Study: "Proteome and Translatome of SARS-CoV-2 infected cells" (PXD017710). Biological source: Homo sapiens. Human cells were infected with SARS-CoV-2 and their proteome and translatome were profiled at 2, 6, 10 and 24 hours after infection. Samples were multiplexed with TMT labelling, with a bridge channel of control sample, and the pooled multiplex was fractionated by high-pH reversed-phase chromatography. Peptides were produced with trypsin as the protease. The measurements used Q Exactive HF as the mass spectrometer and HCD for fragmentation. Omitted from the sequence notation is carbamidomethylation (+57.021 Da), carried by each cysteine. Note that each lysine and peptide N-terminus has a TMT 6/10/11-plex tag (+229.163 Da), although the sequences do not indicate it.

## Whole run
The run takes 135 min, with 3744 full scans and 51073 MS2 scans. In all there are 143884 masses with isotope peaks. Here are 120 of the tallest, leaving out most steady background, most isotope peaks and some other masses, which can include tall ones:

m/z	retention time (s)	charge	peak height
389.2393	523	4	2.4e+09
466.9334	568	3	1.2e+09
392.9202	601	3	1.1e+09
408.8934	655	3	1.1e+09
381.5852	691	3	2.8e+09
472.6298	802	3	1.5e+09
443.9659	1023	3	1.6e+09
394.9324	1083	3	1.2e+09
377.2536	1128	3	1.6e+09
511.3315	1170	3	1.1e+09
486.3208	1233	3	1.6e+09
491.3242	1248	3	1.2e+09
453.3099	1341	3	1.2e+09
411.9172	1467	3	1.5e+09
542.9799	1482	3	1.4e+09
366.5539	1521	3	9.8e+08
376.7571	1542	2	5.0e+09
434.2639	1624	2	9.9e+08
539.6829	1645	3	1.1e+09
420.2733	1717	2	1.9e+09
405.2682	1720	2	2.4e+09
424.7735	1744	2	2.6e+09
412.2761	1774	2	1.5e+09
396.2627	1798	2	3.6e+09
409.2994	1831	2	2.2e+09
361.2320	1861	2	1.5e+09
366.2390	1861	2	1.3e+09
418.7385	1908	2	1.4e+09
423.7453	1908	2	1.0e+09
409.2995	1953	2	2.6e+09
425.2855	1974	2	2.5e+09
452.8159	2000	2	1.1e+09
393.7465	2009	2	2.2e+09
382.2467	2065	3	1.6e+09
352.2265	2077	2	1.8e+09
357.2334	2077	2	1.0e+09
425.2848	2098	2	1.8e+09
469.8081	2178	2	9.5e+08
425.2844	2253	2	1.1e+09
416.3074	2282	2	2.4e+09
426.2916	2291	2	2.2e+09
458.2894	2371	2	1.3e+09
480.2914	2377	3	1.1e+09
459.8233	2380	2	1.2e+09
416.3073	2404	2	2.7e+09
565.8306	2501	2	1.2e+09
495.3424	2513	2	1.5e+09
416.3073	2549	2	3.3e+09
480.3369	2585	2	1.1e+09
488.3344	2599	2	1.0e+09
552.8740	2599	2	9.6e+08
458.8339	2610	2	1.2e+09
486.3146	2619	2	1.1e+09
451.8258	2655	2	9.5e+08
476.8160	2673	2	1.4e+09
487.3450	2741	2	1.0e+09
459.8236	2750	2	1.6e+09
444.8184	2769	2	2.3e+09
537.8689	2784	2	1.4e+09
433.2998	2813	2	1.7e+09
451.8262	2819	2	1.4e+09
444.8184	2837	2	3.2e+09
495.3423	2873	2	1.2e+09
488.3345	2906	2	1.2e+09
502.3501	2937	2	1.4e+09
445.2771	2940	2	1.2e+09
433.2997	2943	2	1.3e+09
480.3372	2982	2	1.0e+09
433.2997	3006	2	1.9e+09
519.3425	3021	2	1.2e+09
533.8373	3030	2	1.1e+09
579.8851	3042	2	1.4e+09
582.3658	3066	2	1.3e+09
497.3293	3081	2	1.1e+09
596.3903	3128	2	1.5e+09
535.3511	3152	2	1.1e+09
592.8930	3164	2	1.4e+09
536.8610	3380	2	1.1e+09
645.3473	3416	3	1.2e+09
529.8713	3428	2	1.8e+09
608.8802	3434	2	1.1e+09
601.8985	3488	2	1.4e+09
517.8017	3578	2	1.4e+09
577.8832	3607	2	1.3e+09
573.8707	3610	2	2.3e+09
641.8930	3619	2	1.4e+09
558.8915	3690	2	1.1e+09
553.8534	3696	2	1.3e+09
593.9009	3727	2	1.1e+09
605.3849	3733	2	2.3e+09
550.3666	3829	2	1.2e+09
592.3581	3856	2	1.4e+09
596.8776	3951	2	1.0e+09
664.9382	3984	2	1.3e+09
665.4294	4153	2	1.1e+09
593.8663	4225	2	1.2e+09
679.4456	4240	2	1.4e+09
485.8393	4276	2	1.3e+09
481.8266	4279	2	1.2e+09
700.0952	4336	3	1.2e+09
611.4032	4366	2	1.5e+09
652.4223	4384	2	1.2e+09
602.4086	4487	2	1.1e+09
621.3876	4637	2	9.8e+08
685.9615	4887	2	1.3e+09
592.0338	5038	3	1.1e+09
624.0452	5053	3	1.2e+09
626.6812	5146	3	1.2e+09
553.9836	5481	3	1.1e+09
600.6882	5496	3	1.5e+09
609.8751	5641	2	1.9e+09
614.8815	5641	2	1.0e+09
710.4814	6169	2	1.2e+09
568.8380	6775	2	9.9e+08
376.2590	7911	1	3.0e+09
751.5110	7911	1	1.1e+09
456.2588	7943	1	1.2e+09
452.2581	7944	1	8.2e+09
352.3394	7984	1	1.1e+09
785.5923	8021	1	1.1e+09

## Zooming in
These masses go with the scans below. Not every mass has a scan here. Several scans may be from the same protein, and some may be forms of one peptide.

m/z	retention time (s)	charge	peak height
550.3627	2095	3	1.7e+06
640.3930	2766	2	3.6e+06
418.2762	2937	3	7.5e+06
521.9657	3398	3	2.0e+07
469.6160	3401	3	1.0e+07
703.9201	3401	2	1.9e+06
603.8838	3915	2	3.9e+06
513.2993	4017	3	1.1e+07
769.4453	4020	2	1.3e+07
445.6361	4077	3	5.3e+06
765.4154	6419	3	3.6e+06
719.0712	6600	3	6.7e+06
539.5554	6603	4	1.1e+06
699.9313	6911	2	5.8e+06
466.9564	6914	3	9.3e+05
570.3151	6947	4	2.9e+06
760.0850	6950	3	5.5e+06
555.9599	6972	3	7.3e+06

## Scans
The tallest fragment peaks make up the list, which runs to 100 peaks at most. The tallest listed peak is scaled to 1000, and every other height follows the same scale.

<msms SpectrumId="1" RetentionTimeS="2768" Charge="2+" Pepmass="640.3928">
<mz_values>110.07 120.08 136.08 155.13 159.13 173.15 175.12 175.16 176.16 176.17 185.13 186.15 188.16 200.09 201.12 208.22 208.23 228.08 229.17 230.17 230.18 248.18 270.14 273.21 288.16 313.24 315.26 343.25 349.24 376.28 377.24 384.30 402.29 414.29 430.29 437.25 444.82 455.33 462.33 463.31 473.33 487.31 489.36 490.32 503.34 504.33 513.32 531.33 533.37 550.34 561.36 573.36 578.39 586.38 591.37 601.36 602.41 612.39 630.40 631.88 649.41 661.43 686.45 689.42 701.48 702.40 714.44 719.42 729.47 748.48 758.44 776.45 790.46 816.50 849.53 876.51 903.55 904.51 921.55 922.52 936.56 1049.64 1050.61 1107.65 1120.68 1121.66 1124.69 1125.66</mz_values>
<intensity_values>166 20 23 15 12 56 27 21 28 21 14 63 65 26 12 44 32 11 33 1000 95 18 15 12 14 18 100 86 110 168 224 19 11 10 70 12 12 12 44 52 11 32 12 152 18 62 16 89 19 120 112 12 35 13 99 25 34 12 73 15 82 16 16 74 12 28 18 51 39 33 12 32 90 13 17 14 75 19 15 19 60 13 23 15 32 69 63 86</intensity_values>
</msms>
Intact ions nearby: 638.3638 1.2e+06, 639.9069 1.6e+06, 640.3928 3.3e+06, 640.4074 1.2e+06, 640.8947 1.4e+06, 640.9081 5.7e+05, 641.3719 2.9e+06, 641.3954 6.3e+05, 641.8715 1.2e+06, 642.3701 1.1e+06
Peak labels:
- 230.17: cleaved tag
- 377.24: b1
- 376.28: y1
- 490.32: b2
- 561.36: b3
- 349.24: a1
- 591.37: y3
- 790.46: y5
- 903.55: y6
- 689.42: b4
- 504.33: y2
- 719.42: y4
- 462.33: a2
- 776.45: b5
- 487.31: y2-NH3
- 702.40: y4-NH3
- 120.08: imm F
- 904.51: b6
- 533.37: a3
- 661.43: a4
- 631.88: p-NH3(2+)
- 876.51: a6
- 573.36: y3-H2O
- 758.44: b5-H2O
Top candidate: FLAQSQK
Probability correct: 0.99
Further peaks fit a co-eluting peptide: ISTVVSSK/2 at m/z 639.91, with b2 430.29, y2 463.31, b3 531.33, y3 550.34, b4 630.40, y4 649.41, b5 729.47, y5 748.48, b6 816.50, y6 849.53, y7 936.56

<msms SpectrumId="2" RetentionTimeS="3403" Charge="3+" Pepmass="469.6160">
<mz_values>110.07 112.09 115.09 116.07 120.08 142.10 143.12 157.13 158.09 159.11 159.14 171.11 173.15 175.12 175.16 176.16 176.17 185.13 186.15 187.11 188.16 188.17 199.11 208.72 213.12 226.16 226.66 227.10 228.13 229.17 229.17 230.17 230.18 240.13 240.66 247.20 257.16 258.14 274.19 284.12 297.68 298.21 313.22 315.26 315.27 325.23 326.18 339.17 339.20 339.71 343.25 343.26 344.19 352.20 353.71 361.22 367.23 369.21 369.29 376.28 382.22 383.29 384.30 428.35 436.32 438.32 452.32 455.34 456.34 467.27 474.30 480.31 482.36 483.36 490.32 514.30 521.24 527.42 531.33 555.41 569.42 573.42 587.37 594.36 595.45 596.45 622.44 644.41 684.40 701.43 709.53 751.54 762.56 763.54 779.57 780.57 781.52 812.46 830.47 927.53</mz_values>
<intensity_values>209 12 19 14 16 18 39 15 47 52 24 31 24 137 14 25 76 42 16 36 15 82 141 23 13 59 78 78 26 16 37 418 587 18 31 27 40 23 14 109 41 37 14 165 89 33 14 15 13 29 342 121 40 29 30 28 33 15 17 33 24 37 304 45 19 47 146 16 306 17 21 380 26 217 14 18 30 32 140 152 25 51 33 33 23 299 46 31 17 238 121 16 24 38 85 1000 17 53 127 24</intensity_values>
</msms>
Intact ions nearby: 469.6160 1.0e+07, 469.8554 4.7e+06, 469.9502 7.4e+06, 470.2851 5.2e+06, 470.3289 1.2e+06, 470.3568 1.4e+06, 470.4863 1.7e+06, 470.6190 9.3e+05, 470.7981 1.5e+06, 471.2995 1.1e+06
Peak labels:
- 230.17: cleaved tag
- 480.31: b2
- 343.25: b1
- 701.43: y7
- 110.07: imm H
- 315.26: a1
- 452.32: a2
- 531.33: y5
- 175.12: y1
- 830.47: y8
- 284.12: int. PEG
- 812.46: y8-H2O
- 158.09: y1-NH3
- 344.19: y3-NH3
- 257.16: y2-NH3
- 240.66: b2(2+)
- 644.41: y6
- 353.71: b4(2+)
- 361.22: y3
- 228.13: int. GLG
- 382.22: b5(2+)
- 927.53: y9
- 258.14: int. GLS
- 474.30: y4
- 240.13: int. GLS-H2O
- 514.30: y5-NH3
- 467.27: b7(2+)
- 684.40: y7-NH3
- 274.19: y2
- 112.09: imm R-NH3
Top candidate: LHPEGLGLSVR
Probability correct: 0.99

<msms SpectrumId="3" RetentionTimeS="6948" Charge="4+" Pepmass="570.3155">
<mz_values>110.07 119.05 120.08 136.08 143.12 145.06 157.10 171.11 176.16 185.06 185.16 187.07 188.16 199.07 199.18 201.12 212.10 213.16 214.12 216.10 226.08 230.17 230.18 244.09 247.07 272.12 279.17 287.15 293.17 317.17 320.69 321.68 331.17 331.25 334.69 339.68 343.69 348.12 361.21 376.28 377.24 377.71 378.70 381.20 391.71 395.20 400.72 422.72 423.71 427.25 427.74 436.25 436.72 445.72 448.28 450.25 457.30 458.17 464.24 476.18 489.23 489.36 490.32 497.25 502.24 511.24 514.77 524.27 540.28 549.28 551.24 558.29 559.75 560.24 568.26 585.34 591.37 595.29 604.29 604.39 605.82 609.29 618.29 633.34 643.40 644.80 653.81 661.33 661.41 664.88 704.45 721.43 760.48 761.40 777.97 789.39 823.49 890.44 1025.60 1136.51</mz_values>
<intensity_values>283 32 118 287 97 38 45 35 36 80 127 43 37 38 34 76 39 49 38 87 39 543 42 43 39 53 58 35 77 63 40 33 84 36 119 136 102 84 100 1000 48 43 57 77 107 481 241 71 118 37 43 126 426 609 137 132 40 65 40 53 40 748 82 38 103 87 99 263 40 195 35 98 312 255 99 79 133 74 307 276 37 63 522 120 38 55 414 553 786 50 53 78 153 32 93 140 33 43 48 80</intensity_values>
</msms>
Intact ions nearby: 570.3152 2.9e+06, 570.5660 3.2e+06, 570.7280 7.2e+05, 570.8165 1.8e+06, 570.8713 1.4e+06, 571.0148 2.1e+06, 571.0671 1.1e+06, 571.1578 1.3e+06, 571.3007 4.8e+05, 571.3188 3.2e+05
Peak labels:
- 376.28: y1
- 661.41: y4
- 489.36: y2
- 445.72: b5(2+)
- 661.33: b3
- 230.17: cleaved tag
- 618.29: b8(2+)
- 395.20: b4(2+)
- 436.72: b5-H2O(2+)
- 653.81: b9(2+)
- 559.75: b7-H2O(2+)
- 136.08: imm Y
- 110.07: imm H
- 604.39: y3
- 524.27: b2
- 560.24: b7-NH3(2+)
- 760.48: y5
- 789.39: b4
- 185.16: int. VL-CO
- 633.34: a3
- 502.24: b6-H2O(2+)
- 361.21: b1
- 143.12: int. VA-CO
- 511.24: b6(2+)
- 348.12: int. TMD
- 331.17: b3(2+)
- 1136.51: b7
- 609.29: b8-H2O(2+)
- 644.80: b9-H2O(2+)
- 476.18: int. QTMD
- 272.12: int. VGD
- 213.16: int. VL
- 157.10: int. VG
- 890.44: b5
- 247.07: int. MD
- 643.40: y4-H2O
- 171.11: int. VA
- 761.40: a4
Top candidate: MYHQTMDVAVLVGDLK
Probability correct: 0.99

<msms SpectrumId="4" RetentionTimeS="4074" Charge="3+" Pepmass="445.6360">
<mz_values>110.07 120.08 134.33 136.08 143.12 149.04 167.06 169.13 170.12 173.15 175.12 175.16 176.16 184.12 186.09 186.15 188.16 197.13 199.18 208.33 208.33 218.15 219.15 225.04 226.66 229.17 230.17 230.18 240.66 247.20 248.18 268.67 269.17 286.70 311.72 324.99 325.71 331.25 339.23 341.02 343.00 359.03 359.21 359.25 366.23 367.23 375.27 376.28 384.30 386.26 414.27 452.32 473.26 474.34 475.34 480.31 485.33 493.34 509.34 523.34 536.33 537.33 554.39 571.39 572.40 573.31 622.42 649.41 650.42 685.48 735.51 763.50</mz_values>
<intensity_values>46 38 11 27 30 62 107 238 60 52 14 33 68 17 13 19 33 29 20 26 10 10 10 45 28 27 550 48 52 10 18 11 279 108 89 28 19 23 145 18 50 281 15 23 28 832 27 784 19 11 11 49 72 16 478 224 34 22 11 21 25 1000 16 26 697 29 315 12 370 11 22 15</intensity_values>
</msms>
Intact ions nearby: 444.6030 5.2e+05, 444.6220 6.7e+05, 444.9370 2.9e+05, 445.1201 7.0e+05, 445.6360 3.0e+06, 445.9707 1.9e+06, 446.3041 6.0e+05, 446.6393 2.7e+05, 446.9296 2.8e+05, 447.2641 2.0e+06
Peak labels:
- 537.33: b3
- 367.23: b1
- 376.28: y1
- 572.40: y3
- 230.17: cleaved tag
- 475.34: y2
- 650.42: b4
- 622.42: a4
- 269.17: b3(2+)
- 169.13: int. PV-CO
- 480.31: b2
- 339.23: a1
- 286.70: y3(2+)
- 240.66: b2(2+)
- 452.32: a2
- 110.07: imm H
- 197.13: int. PV
- 359.25: y1-NH3
- 735.51: a5
- 325.71: b4(2+)
- 184.12: b1(2+)
- 554.39: y3-H2O
- 763.50: b5
- 685.48: y4
- 509.34: a3
Top candidate: HIGLIPVK
Probability correct: 0.99

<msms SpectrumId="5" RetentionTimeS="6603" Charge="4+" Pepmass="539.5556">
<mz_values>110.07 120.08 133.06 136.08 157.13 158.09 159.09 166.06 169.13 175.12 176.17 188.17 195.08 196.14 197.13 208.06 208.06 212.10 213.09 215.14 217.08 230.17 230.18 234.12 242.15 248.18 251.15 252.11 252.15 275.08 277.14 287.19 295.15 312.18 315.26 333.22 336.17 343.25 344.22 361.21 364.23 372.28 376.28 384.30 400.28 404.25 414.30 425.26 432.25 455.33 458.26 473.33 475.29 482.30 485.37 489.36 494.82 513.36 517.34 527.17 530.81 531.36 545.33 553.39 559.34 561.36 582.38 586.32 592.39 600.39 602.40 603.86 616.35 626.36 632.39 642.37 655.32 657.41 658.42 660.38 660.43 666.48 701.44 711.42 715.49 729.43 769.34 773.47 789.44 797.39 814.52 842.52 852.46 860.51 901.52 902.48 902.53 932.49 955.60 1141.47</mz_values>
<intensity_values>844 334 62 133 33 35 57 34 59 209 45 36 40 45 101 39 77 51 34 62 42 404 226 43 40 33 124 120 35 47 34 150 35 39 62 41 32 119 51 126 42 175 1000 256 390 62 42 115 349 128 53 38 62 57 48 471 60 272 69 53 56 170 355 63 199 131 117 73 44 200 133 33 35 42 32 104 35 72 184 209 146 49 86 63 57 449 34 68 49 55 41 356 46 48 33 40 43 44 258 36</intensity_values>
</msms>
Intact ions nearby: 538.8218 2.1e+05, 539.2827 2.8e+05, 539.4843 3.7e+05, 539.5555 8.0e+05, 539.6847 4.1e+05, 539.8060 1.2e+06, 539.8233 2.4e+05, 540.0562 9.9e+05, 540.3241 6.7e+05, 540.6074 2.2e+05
Peak labels:
- 376.28: y1
- 110.07: imm H
- 489.36: y2
- 729.43: b5
- 230.17: cleaved tag
- 400.28: b2
- 842.52: b6
- 513.36: b3
- 955.60: b7
- 600.39: b4
- 372.28: a2
- 287.19: b1
- 251.15: int. LH
- 252.11: int. HN
- 582.38: b4-H2O
- 701.44: a5
- 657.41: y4-NH3
- 711.42: b5-H2O
- 527.17: int. HNCD
- 485.37: a3
- 275.08: int. NC
- 217.08: int. SE
- 364.23: int. LLH
- 814.52: a6
- 242.15: int. QL
- 603.86: b9(2+)
Top candidate: GLLSELLHNCDGQLK
Probability correct: 0.99

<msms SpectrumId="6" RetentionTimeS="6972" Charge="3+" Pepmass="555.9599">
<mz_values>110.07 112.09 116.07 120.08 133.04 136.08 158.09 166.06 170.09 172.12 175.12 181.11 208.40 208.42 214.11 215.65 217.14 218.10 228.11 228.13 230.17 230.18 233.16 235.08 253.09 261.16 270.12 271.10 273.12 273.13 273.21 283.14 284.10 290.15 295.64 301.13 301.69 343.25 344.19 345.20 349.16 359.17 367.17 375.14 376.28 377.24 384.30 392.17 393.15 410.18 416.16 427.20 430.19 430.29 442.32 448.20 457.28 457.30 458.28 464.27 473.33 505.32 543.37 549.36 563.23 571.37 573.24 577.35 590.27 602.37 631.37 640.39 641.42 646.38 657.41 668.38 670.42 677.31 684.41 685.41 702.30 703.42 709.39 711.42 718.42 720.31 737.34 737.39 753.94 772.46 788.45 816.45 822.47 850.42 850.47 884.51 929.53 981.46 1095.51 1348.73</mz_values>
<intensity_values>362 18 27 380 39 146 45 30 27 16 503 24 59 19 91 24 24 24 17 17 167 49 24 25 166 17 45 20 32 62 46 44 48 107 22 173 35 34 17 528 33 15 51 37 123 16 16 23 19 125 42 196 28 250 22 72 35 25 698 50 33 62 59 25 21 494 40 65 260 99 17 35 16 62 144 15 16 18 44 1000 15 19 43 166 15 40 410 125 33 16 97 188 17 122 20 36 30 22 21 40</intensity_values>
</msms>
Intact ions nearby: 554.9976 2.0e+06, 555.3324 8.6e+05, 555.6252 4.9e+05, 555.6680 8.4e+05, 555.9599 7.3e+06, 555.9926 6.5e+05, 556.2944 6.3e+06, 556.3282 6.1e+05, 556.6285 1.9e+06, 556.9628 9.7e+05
Peak labels:
- 685.41: b4
- 458.28: b2
- 345.20: b1
- 175.12: y1
- 571.37: b3
- 737.34: y5
- 120.08: imm F
- 110.07: imm H
- 590.27: y4
- 430.29: a2
- 427.20: y3
- 816.45: b5
- 301.13: int. YH
- 230.17: cleaved tag
- 253.09: int. HD
- 136.08: imm Y
- 657.41: a4
- 410.18: y3-NH3
- 850.42: y6
- 290.15: y2
- 788.45: a5
- 214.11: y3(2+)
- 448.20: int. FYH
- 273.13: int. YH-CO
- 543.37: a3
- 158.09: y1-NH3
- 416.16: int. YHD
- 573.24: y4-NH3
- 720.31: y5-NH3
- 273.12: y2-NH3
- 929.53: b6
- 233.16: int. LF-CO
- 295.64: y4(2+)
- 981.46: y7
- 563.23: int. FYHD
- 1095.51: y8
- 112.09: imm R-NH3
- 261.16: int. LF
- 228.13: int. IN
- 668.38: b4-NH3
- 359.17: int. INM
Top candidate: DIINMLFYHDR
Probability correct: 0.99

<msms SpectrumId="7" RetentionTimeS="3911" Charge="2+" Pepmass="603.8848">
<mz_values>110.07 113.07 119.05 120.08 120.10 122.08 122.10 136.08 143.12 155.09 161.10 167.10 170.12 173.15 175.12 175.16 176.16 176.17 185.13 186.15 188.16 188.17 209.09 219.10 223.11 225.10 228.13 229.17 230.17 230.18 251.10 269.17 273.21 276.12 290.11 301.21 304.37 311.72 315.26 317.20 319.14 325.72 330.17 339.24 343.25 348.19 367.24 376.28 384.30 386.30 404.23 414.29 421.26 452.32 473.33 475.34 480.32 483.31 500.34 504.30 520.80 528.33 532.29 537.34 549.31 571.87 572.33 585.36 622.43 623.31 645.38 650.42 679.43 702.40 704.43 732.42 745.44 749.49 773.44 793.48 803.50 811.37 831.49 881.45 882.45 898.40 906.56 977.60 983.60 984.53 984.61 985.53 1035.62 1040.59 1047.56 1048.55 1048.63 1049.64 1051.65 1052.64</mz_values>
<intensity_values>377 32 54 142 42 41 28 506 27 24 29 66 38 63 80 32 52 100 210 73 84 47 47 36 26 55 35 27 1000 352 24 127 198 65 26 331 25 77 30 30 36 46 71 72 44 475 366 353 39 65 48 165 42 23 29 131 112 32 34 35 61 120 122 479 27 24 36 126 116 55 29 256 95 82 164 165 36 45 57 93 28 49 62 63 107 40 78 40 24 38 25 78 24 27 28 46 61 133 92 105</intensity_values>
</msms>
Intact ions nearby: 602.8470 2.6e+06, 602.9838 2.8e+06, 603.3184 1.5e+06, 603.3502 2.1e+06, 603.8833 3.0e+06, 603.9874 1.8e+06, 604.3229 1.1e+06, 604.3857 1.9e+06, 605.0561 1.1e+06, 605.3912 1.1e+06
Peak labels:
- 230.17: cleaved tag
- 376.28: y1
- 301.21: b1
- 273.21: a1
- 414.29: b2
- 732.42: b5
- 704.43: a5
- 120.08: imm F
- 475.34: y2
- 585.36: b4
- 528.33: b3
- 679.43: y4
- 793.48: y5
- 906.56: y6
- 386.30: a2
- 831.49: b6
- 319.14: int. NGF
- 500.34: a3
- 803.50: a6
Top candidate: ALNGFVK
Probability correct: 0.99

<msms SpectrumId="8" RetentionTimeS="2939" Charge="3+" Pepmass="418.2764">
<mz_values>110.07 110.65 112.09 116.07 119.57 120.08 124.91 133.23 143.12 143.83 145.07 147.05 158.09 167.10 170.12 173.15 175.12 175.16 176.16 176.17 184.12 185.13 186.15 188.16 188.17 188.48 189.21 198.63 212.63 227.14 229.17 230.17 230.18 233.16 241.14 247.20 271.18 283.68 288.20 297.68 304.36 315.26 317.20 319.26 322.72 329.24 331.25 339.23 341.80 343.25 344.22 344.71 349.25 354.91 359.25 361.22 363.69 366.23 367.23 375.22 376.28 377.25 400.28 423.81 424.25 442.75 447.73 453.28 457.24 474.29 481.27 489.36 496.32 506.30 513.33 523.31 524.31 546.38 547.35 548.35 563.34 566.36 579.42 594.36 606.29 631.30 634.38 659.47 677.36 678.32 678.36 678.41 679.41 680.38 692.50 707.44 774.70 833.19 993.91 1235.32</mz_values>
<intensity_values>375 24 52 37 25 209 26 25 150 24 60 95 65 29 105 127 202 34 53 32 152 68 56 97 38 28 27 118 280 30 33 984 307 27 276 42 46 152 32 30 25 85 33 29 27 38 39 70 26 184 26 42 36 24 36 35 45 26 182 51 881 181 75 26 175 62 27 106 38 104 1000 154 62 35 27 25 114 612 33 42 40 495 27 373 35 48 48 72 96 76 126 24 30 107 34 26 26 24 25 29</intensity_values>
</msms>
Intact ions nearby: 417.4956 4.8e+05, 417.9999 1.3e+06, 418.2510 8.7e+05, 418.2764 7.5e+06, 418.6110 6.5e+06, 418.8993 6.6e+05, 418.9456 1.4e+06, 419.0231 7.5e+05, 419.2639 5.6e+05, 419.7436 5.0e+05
Peak labels:
- 481.27: b3
- 230.17: cleaved tag
- 376.28: y1
- 546.38: y3
- 566.36: a4
- 110.07: imm H
- 594.36: b4
- 212.63: b2(2+)
- 241.14: b3(2+)
- 367.23: b1
- 424.25: b2
- 489.36: y2
- 184.12: b1(2+)
- 453.28: a3
- 659.47: y4
- 339.23: a1
- 359.25: y1-NH3
- 297.68: b4(2+)
- 707.44: b5
Top candidate: HGGLLGIK
Probability correct: 0.99

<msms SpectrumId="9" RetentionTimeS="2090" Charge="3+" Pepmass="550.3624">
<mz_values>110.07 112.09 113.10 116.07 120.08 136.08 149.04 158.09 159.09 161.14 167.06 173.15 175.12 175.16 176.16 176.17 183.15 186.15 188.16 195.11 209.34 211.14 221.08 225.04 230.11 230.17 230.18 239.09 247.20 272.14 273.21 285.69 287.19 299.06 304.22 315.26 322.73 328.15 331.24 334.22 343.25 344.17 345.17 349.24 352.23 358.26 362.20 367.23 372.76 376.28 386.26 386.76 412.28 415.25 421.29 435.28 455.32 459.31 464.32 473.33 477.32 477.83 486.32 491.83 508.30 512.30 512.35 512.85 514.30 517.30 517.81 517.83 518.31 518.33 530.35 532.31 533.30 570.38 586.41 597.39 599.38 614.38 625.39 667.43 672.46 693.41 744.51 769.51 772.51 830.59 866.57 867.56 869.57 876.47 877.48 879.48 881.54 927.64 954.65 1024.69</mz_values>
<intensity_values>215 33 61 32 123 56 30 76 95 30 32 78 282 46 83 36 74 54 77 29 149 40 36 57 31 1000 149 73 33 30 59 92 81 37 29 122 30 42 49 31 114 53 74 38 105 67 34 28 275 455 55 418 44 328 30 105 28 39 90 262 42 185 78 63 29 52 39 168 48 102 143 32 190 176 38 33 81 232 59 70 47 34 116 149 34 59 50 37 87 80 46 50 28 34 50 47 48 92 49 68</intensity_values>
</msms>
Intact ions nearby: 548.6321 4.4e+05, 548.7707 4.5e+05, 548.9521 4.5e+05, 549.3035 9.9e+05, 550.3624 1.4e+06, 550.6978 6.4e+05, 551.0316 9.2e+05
Peak labels:
- 230.17: cleaved tag
- 376.28: y1
- 386.76: b3(2+)
- 473.33: y2
- 570.38: y3
- 667.43: y4
- 435.28: b4(2+)
- 285.69: y3(2+)
- 772.51: b3
- 358.26: y1-H2O
- 491.83: b5(2+)
- 744.51: a3
- 334.22: y4(2+)
- 322.73: b2(2+)
- 455.32: y2-H2O
Top candidate: KGQPLPPPK
Probability correct: 0.75
Next best: GQPLPPPKK 0.15
More than one sequence is compatible with the scan.

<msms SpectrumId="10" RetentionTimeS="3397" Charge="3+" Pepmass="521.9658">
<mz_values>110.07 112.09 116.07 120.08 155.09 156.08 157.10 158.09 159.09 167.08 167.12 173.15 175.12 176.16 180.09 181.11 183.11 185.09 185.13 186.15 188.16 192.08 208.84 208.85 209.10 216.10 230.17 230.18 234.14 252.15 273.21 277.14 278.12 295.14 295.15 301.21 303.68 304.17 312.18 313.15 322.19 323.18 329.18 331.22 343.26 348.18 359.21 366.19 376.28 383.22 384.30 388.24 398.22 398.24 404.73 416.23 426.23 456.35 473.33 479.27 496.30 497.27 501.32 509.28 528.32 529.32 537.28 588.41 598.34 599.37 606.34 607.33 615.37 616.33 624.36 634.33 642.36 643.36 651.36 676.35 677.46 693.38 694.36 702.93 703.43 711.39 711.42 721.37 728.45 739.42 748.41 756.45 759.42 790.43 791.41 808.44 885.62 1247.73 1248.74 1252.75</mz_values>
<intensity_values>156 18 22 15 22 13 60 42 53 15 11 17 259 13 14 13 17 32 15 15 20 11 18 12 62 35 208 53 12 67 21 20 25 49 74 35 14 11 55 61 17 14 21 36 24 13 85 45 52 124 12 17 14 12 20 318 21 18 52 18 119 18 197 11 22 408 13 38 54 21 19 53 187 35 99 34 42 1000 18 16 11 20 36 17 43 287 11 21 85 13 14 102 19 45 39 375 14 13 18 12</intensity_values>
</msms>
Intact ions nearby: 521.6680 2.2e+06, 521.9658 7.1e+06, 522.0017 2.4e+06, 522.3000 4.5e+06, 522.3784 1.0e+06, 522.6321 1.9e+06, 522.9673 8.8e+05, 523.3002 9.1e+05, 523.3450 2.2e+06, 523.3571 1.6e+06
Peak labels:
- 643.36: b4
- 529.32: b3
- 808.44: y7
- 416.23: b2
- 711.39: y6
- 175.12: y1
- 230.17: cleaved tag
- 501.32: a3
- 615.37: a4
- 110.07: imm H
- 383.22: y3
- 496.30: y4
- 756.45: b5
- 624.36: y5
- 359.21: b1
- 728.45: a5
- 295.15: y2-NH3
- 209.10: int. AH
- 313.15: int. PSQ
- 157.10: int. PS-CO
- 312.18: y2
- 607.33: y5-NH3
- 295.14: int. PSQ-H2O
- 790.43: y7-H2O
- 366.19: y3-NH3
- 158.09: y1-NH3
- 791.41: y7-NH3
- 331.22: a1
- 694.36: y6-NH3
- 216.10: int. SQ
- 634.33: int. PSQLAH
- 185.09: int. PS
- 329.18: int. SQL
- 426.23: int. LPSQ
- 404.73: y7(2+)
- 693.38: y6-H2O
- 497.27: int. PSQLA
- 479.27: y4-NH3
- 112.09: imm R-NH3
- 388.24: a2
- 322.19: int. LAH
- 167.08: int. PS-H2O
- 185.13: int. LA
- 398.22: b2-H2O
- 739.42: b5-NH3
- 181.11: int. AH-CO
- 398.24: int. GLNL
- 304.17: y5-NH3(2+)
- 509.28: y9-H2O(2+)
Top candidate: EGLNLPSQLAHR
Probability correct: 0.99

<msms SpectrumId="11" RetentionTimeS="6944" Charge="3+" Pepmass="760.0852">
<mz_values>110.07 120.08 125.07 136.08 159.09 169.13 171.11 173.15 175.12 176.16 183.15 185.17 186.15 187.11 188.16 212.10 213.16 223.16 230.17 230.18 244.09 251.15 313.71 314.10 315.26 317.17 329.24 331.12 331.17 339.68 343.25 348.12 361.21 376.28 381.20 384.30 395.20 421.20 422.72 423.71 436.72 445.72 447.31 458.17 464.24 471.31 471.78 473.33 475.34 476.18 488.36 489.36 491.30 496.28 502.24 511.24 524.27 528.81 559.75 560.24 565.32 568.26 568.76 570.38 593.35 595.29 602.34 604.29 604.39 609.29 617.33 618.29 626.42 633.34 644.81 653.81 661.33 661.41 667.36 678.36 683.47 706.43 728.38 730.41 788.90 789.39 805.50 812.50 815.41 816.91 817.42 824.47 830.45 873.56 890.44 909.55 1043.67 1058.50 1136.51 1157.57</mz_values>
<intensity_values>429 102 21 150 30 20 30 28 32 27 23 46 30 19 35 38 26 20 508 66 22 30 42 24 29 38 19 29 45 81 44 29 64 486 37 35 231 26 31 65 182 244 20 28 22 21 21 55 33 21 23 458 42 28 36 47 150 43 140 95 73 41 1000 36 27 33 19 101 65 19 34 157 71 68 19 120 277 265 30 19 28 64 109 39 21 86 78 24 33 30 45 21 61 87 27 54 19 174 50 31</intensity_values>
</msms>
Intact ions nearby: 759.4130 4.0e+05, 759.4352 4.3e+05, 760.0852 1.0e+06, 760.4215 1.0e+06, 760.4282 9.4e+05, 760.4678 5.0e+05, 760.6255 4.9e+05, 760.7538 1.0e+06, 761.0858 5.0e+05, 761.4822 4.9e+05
The same neutral mass as scan 3, at another charge and at about the same time. The peaks in common include scan 3's b6(2+), b7, b8(2+), b9(2+), y1, y2, y3 and y4.
Peak labels:
- 568.76: b7(2+)
- 230.17: cleaved tag
- 376.28: y1
- 489.36: y2
- 110.07: imm H
- 661.33: b3
- 661.41: y4
- 445.72: b5(2+)
- 395.20: b4(2+)
- 436.72: b5-H2O(2+)
- 618.29: b8(2+)
- 524.27: b2
- 136.08: imm Y
- 559.75: b7-H2O(2+)
- 653.81: b9(2+)
- 560.24: b7-NH3(2+)
- 873.56: y6
- 789.39: b4
- 633.34: a3
- 604.39: y3
- 361.21: b1
- 1136.51: b7
- 511.24: b6(2+)
- 185.17: int. VL-CO
- 331.17: b3(2+)
- 502.24: b6-H2O(2+)
- 171.11: int. VA
- 348.12: int. TMD
- 496.28: a2
- 890.44: b5
- 213.16: int. VL
- 476.18: int. QTMD
- 644.81: b9-H2O(2+)
- 1043.67: y8
- 609.29: b8-H2O(2+)
Top candidate: MYHQTMDVAVLVGDLK
Probability correct: 0.99

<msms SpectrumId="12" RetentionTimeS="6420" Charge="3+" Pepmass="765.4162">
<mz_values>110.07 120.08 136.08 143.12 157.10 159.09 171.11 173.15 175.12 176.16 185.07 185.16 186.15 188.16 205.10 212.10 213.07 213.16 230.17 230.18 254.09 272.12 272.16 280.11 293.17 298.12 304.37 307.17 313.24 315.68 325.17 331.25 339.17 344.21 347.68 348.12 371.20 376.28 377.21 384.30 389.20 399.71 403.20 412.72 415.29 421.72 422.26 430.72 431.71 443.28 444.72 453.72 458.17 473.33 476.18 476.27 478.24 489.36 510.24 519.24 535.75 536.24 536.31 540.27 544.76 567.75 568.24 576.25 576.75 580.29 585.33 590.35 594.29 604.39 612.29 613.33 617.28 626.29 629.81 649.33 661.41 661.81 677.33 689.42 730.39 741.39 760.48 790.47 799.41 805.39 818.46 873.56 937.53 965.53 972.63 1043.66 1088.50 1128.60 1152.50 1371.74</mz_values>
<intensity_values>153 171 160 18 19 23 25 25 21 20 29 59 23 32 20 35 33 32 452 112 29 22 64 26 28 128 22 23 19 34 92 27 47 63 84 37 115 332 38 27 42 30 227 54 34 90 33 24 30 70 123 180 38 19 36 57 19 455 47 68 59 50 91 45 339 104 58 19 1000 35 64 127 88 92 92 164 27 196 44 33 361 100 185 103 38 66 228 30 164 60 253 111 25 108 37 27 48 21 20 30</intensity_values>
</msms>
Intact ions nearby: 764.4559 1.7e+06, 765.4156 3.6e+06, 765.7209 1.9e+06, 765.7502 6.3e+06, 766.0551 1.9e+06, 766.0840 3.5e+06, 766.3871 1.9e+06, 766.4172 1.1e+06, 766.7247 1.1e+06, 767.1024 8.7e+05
Against scan 11, the neutral mass is about 15.99 Da heavier. Shared peaks include scan 11's y1, y2, y3, y4, y6 and y8. Moved by the same mass, divided by the ion's charge: that scan's b1 to 377.21, b2 to 540.27, b3 to 677.33, b3(2+) to 339.17, b4 to 805.39.
Peak labels:
- 576.75: b7(2+)
- 489.36: y2
- 230.17: cleaved tag
- 661.41: y4
- 376.28: y1
- 760.48: y5
- 403.20: b4(2+)
- 626.29: b8(2+)
- 677.33: b3
- 453.72: b5(2+)
- 613.33: b3-CH4SO
- 136.08: imm Y
- 110.07: imm H
- 444.72: b5-H2O(2+)
- 873.56: y6
- 567.75: b7-H2O(2+)
- 661.81: b9(2+)
- 604.39: y3
- 519.24: b6(2+)
- 741.39: b4-CH4SO
- 805.39: b4
- 185.16: int. VL-CO
- 568.24: b7-NH3(2+)
- 476.27: b2-CH4SO
- 1088.50: b7-CH4SO
- 339.17: b3(2+)
- 510.24: b6-H2O(2+)
- 540.27: b2
- 377.21: b1
- 972.63: y7
- 348.12: int. TMD
- 476.18: int. QTMD
- 649.33: a3
- 213.16: int. VL
- 617.28: b8-H2O(2+)
- 1043.66: y8
- 171.11: int. VA
- 272.12: int. VGD
- 1152.50: b7
- 157.10: int. VG
- 143.12: int. VA-CO
Top candidate: M(ox)YHQTMDVAVLVGDLK
Probability correct: 0.99

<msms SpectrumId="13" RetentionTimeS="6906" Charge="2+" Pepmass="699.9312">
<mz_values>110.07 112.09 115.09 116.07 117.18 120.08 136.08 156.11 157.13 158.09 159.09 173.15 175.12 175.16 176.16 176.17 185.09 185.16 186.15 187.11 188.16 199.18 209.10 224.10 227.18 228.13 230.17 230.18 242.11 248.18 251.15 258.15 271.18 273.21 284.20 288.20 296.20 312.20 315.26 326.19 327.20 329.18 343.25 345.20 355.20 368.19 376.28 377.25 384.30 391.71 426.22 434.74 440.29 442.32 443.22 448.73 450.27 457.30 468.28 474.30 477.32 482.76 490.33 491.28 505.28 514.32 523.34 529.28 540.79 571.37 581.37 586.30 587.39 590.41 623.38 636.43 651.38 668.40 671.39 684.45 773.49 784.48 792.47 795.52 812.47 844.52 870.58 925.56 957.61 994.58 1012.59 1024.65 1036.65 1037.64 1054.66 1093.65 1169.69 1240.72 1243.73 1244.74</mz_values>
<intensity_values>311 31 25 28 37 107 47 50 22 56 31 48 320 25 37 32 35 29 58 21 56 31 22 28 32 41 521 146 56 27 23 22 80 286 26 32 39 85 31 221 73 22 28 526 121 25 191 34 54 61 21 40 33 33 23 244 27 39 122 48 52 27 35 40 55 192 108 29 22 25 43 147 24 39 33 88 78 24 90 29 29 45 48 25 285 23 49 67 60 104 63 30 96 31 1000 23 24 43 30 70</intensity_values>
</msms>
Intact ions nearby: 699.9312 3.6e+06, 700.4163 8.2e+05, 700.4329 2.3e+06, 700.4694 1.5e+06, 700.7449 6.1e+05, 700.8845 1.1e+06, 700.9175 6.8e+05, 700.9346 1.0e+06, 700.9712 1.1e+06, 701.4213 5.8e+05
Peak labels:
- 1054.66: y10
- 345.20: b1
- 230.17: cleaved tag
- 175.12: y1
- 812.47: b6
- 586.30: b4
- 468.28: int. PSGLL
- 355.20: int. PSGL
- 994.58: b8-H2O
- 1036.65: y10-H2O
- 271.18: y2-NH3
- 925.56: b7
- 1012.59: b8
- 957.61: y9
- 158.09: y1-NH3
- 242.11: int. PSG
- 870.58: y8
- 474.30: y4
- 784.48: a6
- 581.37: int. PSGLLI
- 288.20: y2
- 1037.64: y10-NH3
- 112.09: imm R-NH3
- 529.28: b3
- 224.10: int. PSG-H2O
- 284.20: int. GLL
- 587.39: y5
- 1093.65: b9-H2O
- 258.15: int. SGL
Top candidate: DPSGLLISVIR
Probability correct: 0.99

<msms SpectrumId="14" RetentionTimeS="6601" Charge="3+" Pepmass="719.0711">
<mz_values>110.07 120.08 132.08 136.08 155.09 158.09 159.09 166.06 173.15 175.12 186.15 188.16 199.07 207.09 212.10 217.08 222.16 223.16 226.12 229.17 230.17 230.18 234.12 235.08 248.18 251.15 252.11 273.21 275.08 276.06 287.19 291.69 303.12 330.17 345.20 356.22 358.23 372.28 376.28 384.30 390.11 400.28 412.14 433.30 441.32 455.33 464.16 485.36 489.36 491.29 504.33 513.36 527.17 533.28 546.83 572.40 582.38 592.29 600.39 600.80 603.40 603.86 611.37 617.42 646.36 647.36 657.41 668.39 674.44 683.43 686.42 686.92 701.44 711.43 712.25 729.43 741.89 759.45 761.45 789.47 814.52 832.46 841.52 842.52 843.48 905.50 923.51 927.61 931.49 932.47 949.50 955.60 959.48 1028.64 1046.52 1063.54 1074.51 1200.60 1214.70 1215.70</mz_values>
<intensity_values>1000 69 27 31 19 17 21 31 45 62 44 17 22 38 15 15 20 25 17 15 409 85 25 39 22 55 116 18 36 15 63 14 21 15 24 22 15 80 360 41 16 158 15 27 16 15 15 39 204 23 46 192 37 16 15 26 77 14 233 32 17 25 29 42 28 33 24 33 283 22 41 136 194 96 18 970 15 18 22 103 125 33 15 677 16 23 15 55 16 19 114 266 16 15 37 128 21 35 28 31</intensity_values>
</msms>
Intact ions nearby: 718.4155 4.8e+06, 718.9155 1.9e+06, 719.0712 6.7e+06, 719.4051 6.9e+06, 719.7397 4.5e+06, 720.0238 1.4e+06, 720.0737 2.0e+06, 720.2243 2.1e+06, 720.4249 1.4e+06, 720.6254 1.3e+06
The same neutral mass as scan 5, in a different charge state and at about the same time. Shared peaks include that scan's b3, b4, b5, b6, b7, b9(2+), y1 and y2.
Peak labels:
- 110.07: imm H
- 729.43: b5
- 842.52: b6
- 230.17: cleaved tag
- 376.28: y1
- 674.44: y4
- 955.60: b7
- 600.39: b4
- 489.36: y2
- 701.44: a5
- 513.36: b3
- 400.28: b2
- 1063.54: y7
- 814.52: a6
- 252.11: int. HN
- 949.50: y6
- 789.47: y5
- 711.43: b5-H2O
- 372.28: a2
- 582.38: b4-H2O
- 287.19: b1
- 927.61: a7
- 251.15: int. LH
- 617.42: y3
- 485.36: a3
- 1046.52: y7-NH3
- 527.17: int. HNCD
- 275.08: int. NC
- 1200.60: y8
- 600.80: y8(2+)
- 572.40: a4
- 223.16: int. LH-CO
- 603.86: b9(2+)
- 657.41: y4-NH3
- 356.22: int. ELL
- 199.07: int. SE-H2O
- 932.47: y6-NH3
- 390.11: int. NCD
- 931.49: y6-H2O
- 330.17: int. LSE
- 276.06: int. CD
- 412.14: int. HNC
- 546.83: b8(2+)
- 217.08: int. SE
- 592.29: y8-NH3(2+)
Top candidate: GLLSELLHNCDGQLK
Probability correct: 0.99

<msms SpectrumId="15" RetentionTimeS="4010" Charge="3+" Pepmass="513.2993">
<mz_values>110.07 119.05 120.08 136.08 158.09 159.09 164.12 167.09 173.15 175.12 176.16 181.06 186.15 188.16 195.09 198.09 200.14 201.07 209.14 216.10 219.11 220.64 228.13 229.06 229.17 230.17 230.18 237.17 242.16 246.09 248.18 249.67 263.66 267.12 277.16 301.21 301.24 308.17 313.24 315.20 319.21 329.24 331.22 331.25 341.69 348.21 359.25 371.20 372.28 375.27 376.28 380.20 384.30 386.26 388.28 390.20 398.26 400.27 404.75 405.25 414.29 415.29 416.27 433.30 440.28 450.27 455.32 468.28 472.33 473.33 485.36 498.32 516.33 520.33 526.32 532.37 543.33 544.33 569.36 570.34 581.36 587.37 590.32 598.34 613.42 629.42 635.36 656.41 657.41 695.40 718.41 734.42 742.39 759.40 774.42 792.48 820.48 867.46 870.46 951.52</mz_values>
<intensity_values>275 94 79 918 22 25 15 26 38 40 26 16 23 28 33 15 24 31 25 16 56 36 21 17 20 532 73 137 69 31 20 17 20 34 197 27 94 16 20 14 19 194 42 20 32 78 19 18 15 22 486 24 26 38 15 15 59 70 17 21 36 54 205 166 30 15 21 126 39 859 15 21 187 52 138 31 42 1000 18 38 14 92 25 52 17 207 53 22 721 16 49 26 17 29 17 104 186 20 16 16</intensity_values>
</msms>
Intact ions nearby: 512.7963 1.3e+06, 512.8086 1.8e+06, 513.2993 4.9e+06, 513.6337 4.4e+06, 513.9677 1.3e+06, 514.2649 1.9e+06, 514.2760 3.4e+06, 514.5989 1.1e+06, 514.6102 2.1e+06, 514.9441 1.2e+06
Peak labels:
- 544.33: b3
- 136.08: imm Y
- 473.33: y2
- 657.41: b4
- 230.17: cleaved tag
- 376.28: y1
- 629.42: a4
- 416.27: b2
- 329.24: b1
- 516.33: a3
- 820.48: b5
- 526.32: b3-H2O
- 237.17: y2(2+)
- 792.48: a5
- 301.24: a1
- 587.37: y3
- 398.26: b2-H2O
- 718.41: y4
- 570.34: y3-NH3
- 246.09: int. MN
- 455.32: y2-H2O
- 359.25: y1-NH3
- 569.36: y3-H2O
- 216.10: int. SQ
- 951.52: b6
- 198.09: int. SQ-H2O
- 388.28: a2
Top candidate: VSQLYMNPK
Probability correct: 0.99

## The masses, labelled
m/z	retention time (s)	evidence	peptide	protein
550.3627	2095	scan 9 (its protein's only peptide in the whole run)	KGQPLPPPK (uncertain)	AFDN, if the peptide is right (rests on one peptide)
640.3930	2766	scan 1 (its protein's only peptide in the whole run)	FLAQSQK	VIRMA (rests on one peptide)
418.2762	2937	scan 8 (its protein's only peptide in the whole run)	HGGLLGIK	BTAF1 (rests on one peptide)
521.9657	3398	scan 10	EGLNLPSQLAHR	RFC3
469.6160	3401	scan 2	LHPEGLGLSVR	USH1C
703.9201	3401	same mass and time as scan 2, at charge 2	LHPEGLGLSVR	USH1C
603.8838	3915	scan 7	ALNGFVK	AASS
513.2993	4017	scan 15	VSQLYMNPK	PYGL
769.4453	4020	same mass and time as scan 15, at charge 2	VSQLYMNPK	PYGL
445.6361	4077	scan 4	HIGLIPVK	USH1C
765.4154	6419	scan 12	M(ox)YHQTMDVAVLVGDLK	USH1C
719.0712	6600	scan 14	GLLSELLHNCDGQLK	RFC3
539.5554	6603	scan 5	GLLSELLHNCDGQLK	RFC3
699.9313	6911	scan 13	DPSGLLISVIR	EXOC4
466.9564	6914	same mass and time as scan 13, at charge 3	DPSGLLISVIR	EXOC4
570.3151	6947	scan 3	MYHQTMDVAVLVGDLK	USH1C
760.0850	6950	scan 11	MYHQTMDVAVLVGDLK	USH1C
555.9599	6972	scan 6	DIINMLFYHDR	PYGL

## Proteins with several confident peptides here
- Scans 2, 3, 4, 11 and 12: 3 peptides of Harmonin (USH1C, Q9Y6N9). These scans cover residues 32-47, 93-103 and 166-173 of its 552 residues.
- Scans 5, 10 and 14: 2 peptides of Replication factor C subunit 3 (RFC3, P40938). These scans cover residues 203-214 and 294-308 of its 356 residues.
- Scans 6 and 15: 2 peptides of Glycogen phosphorylase, liver form (PYGL, P06737). These scans cover residues 761-771 and 788-796 of its 847 residues.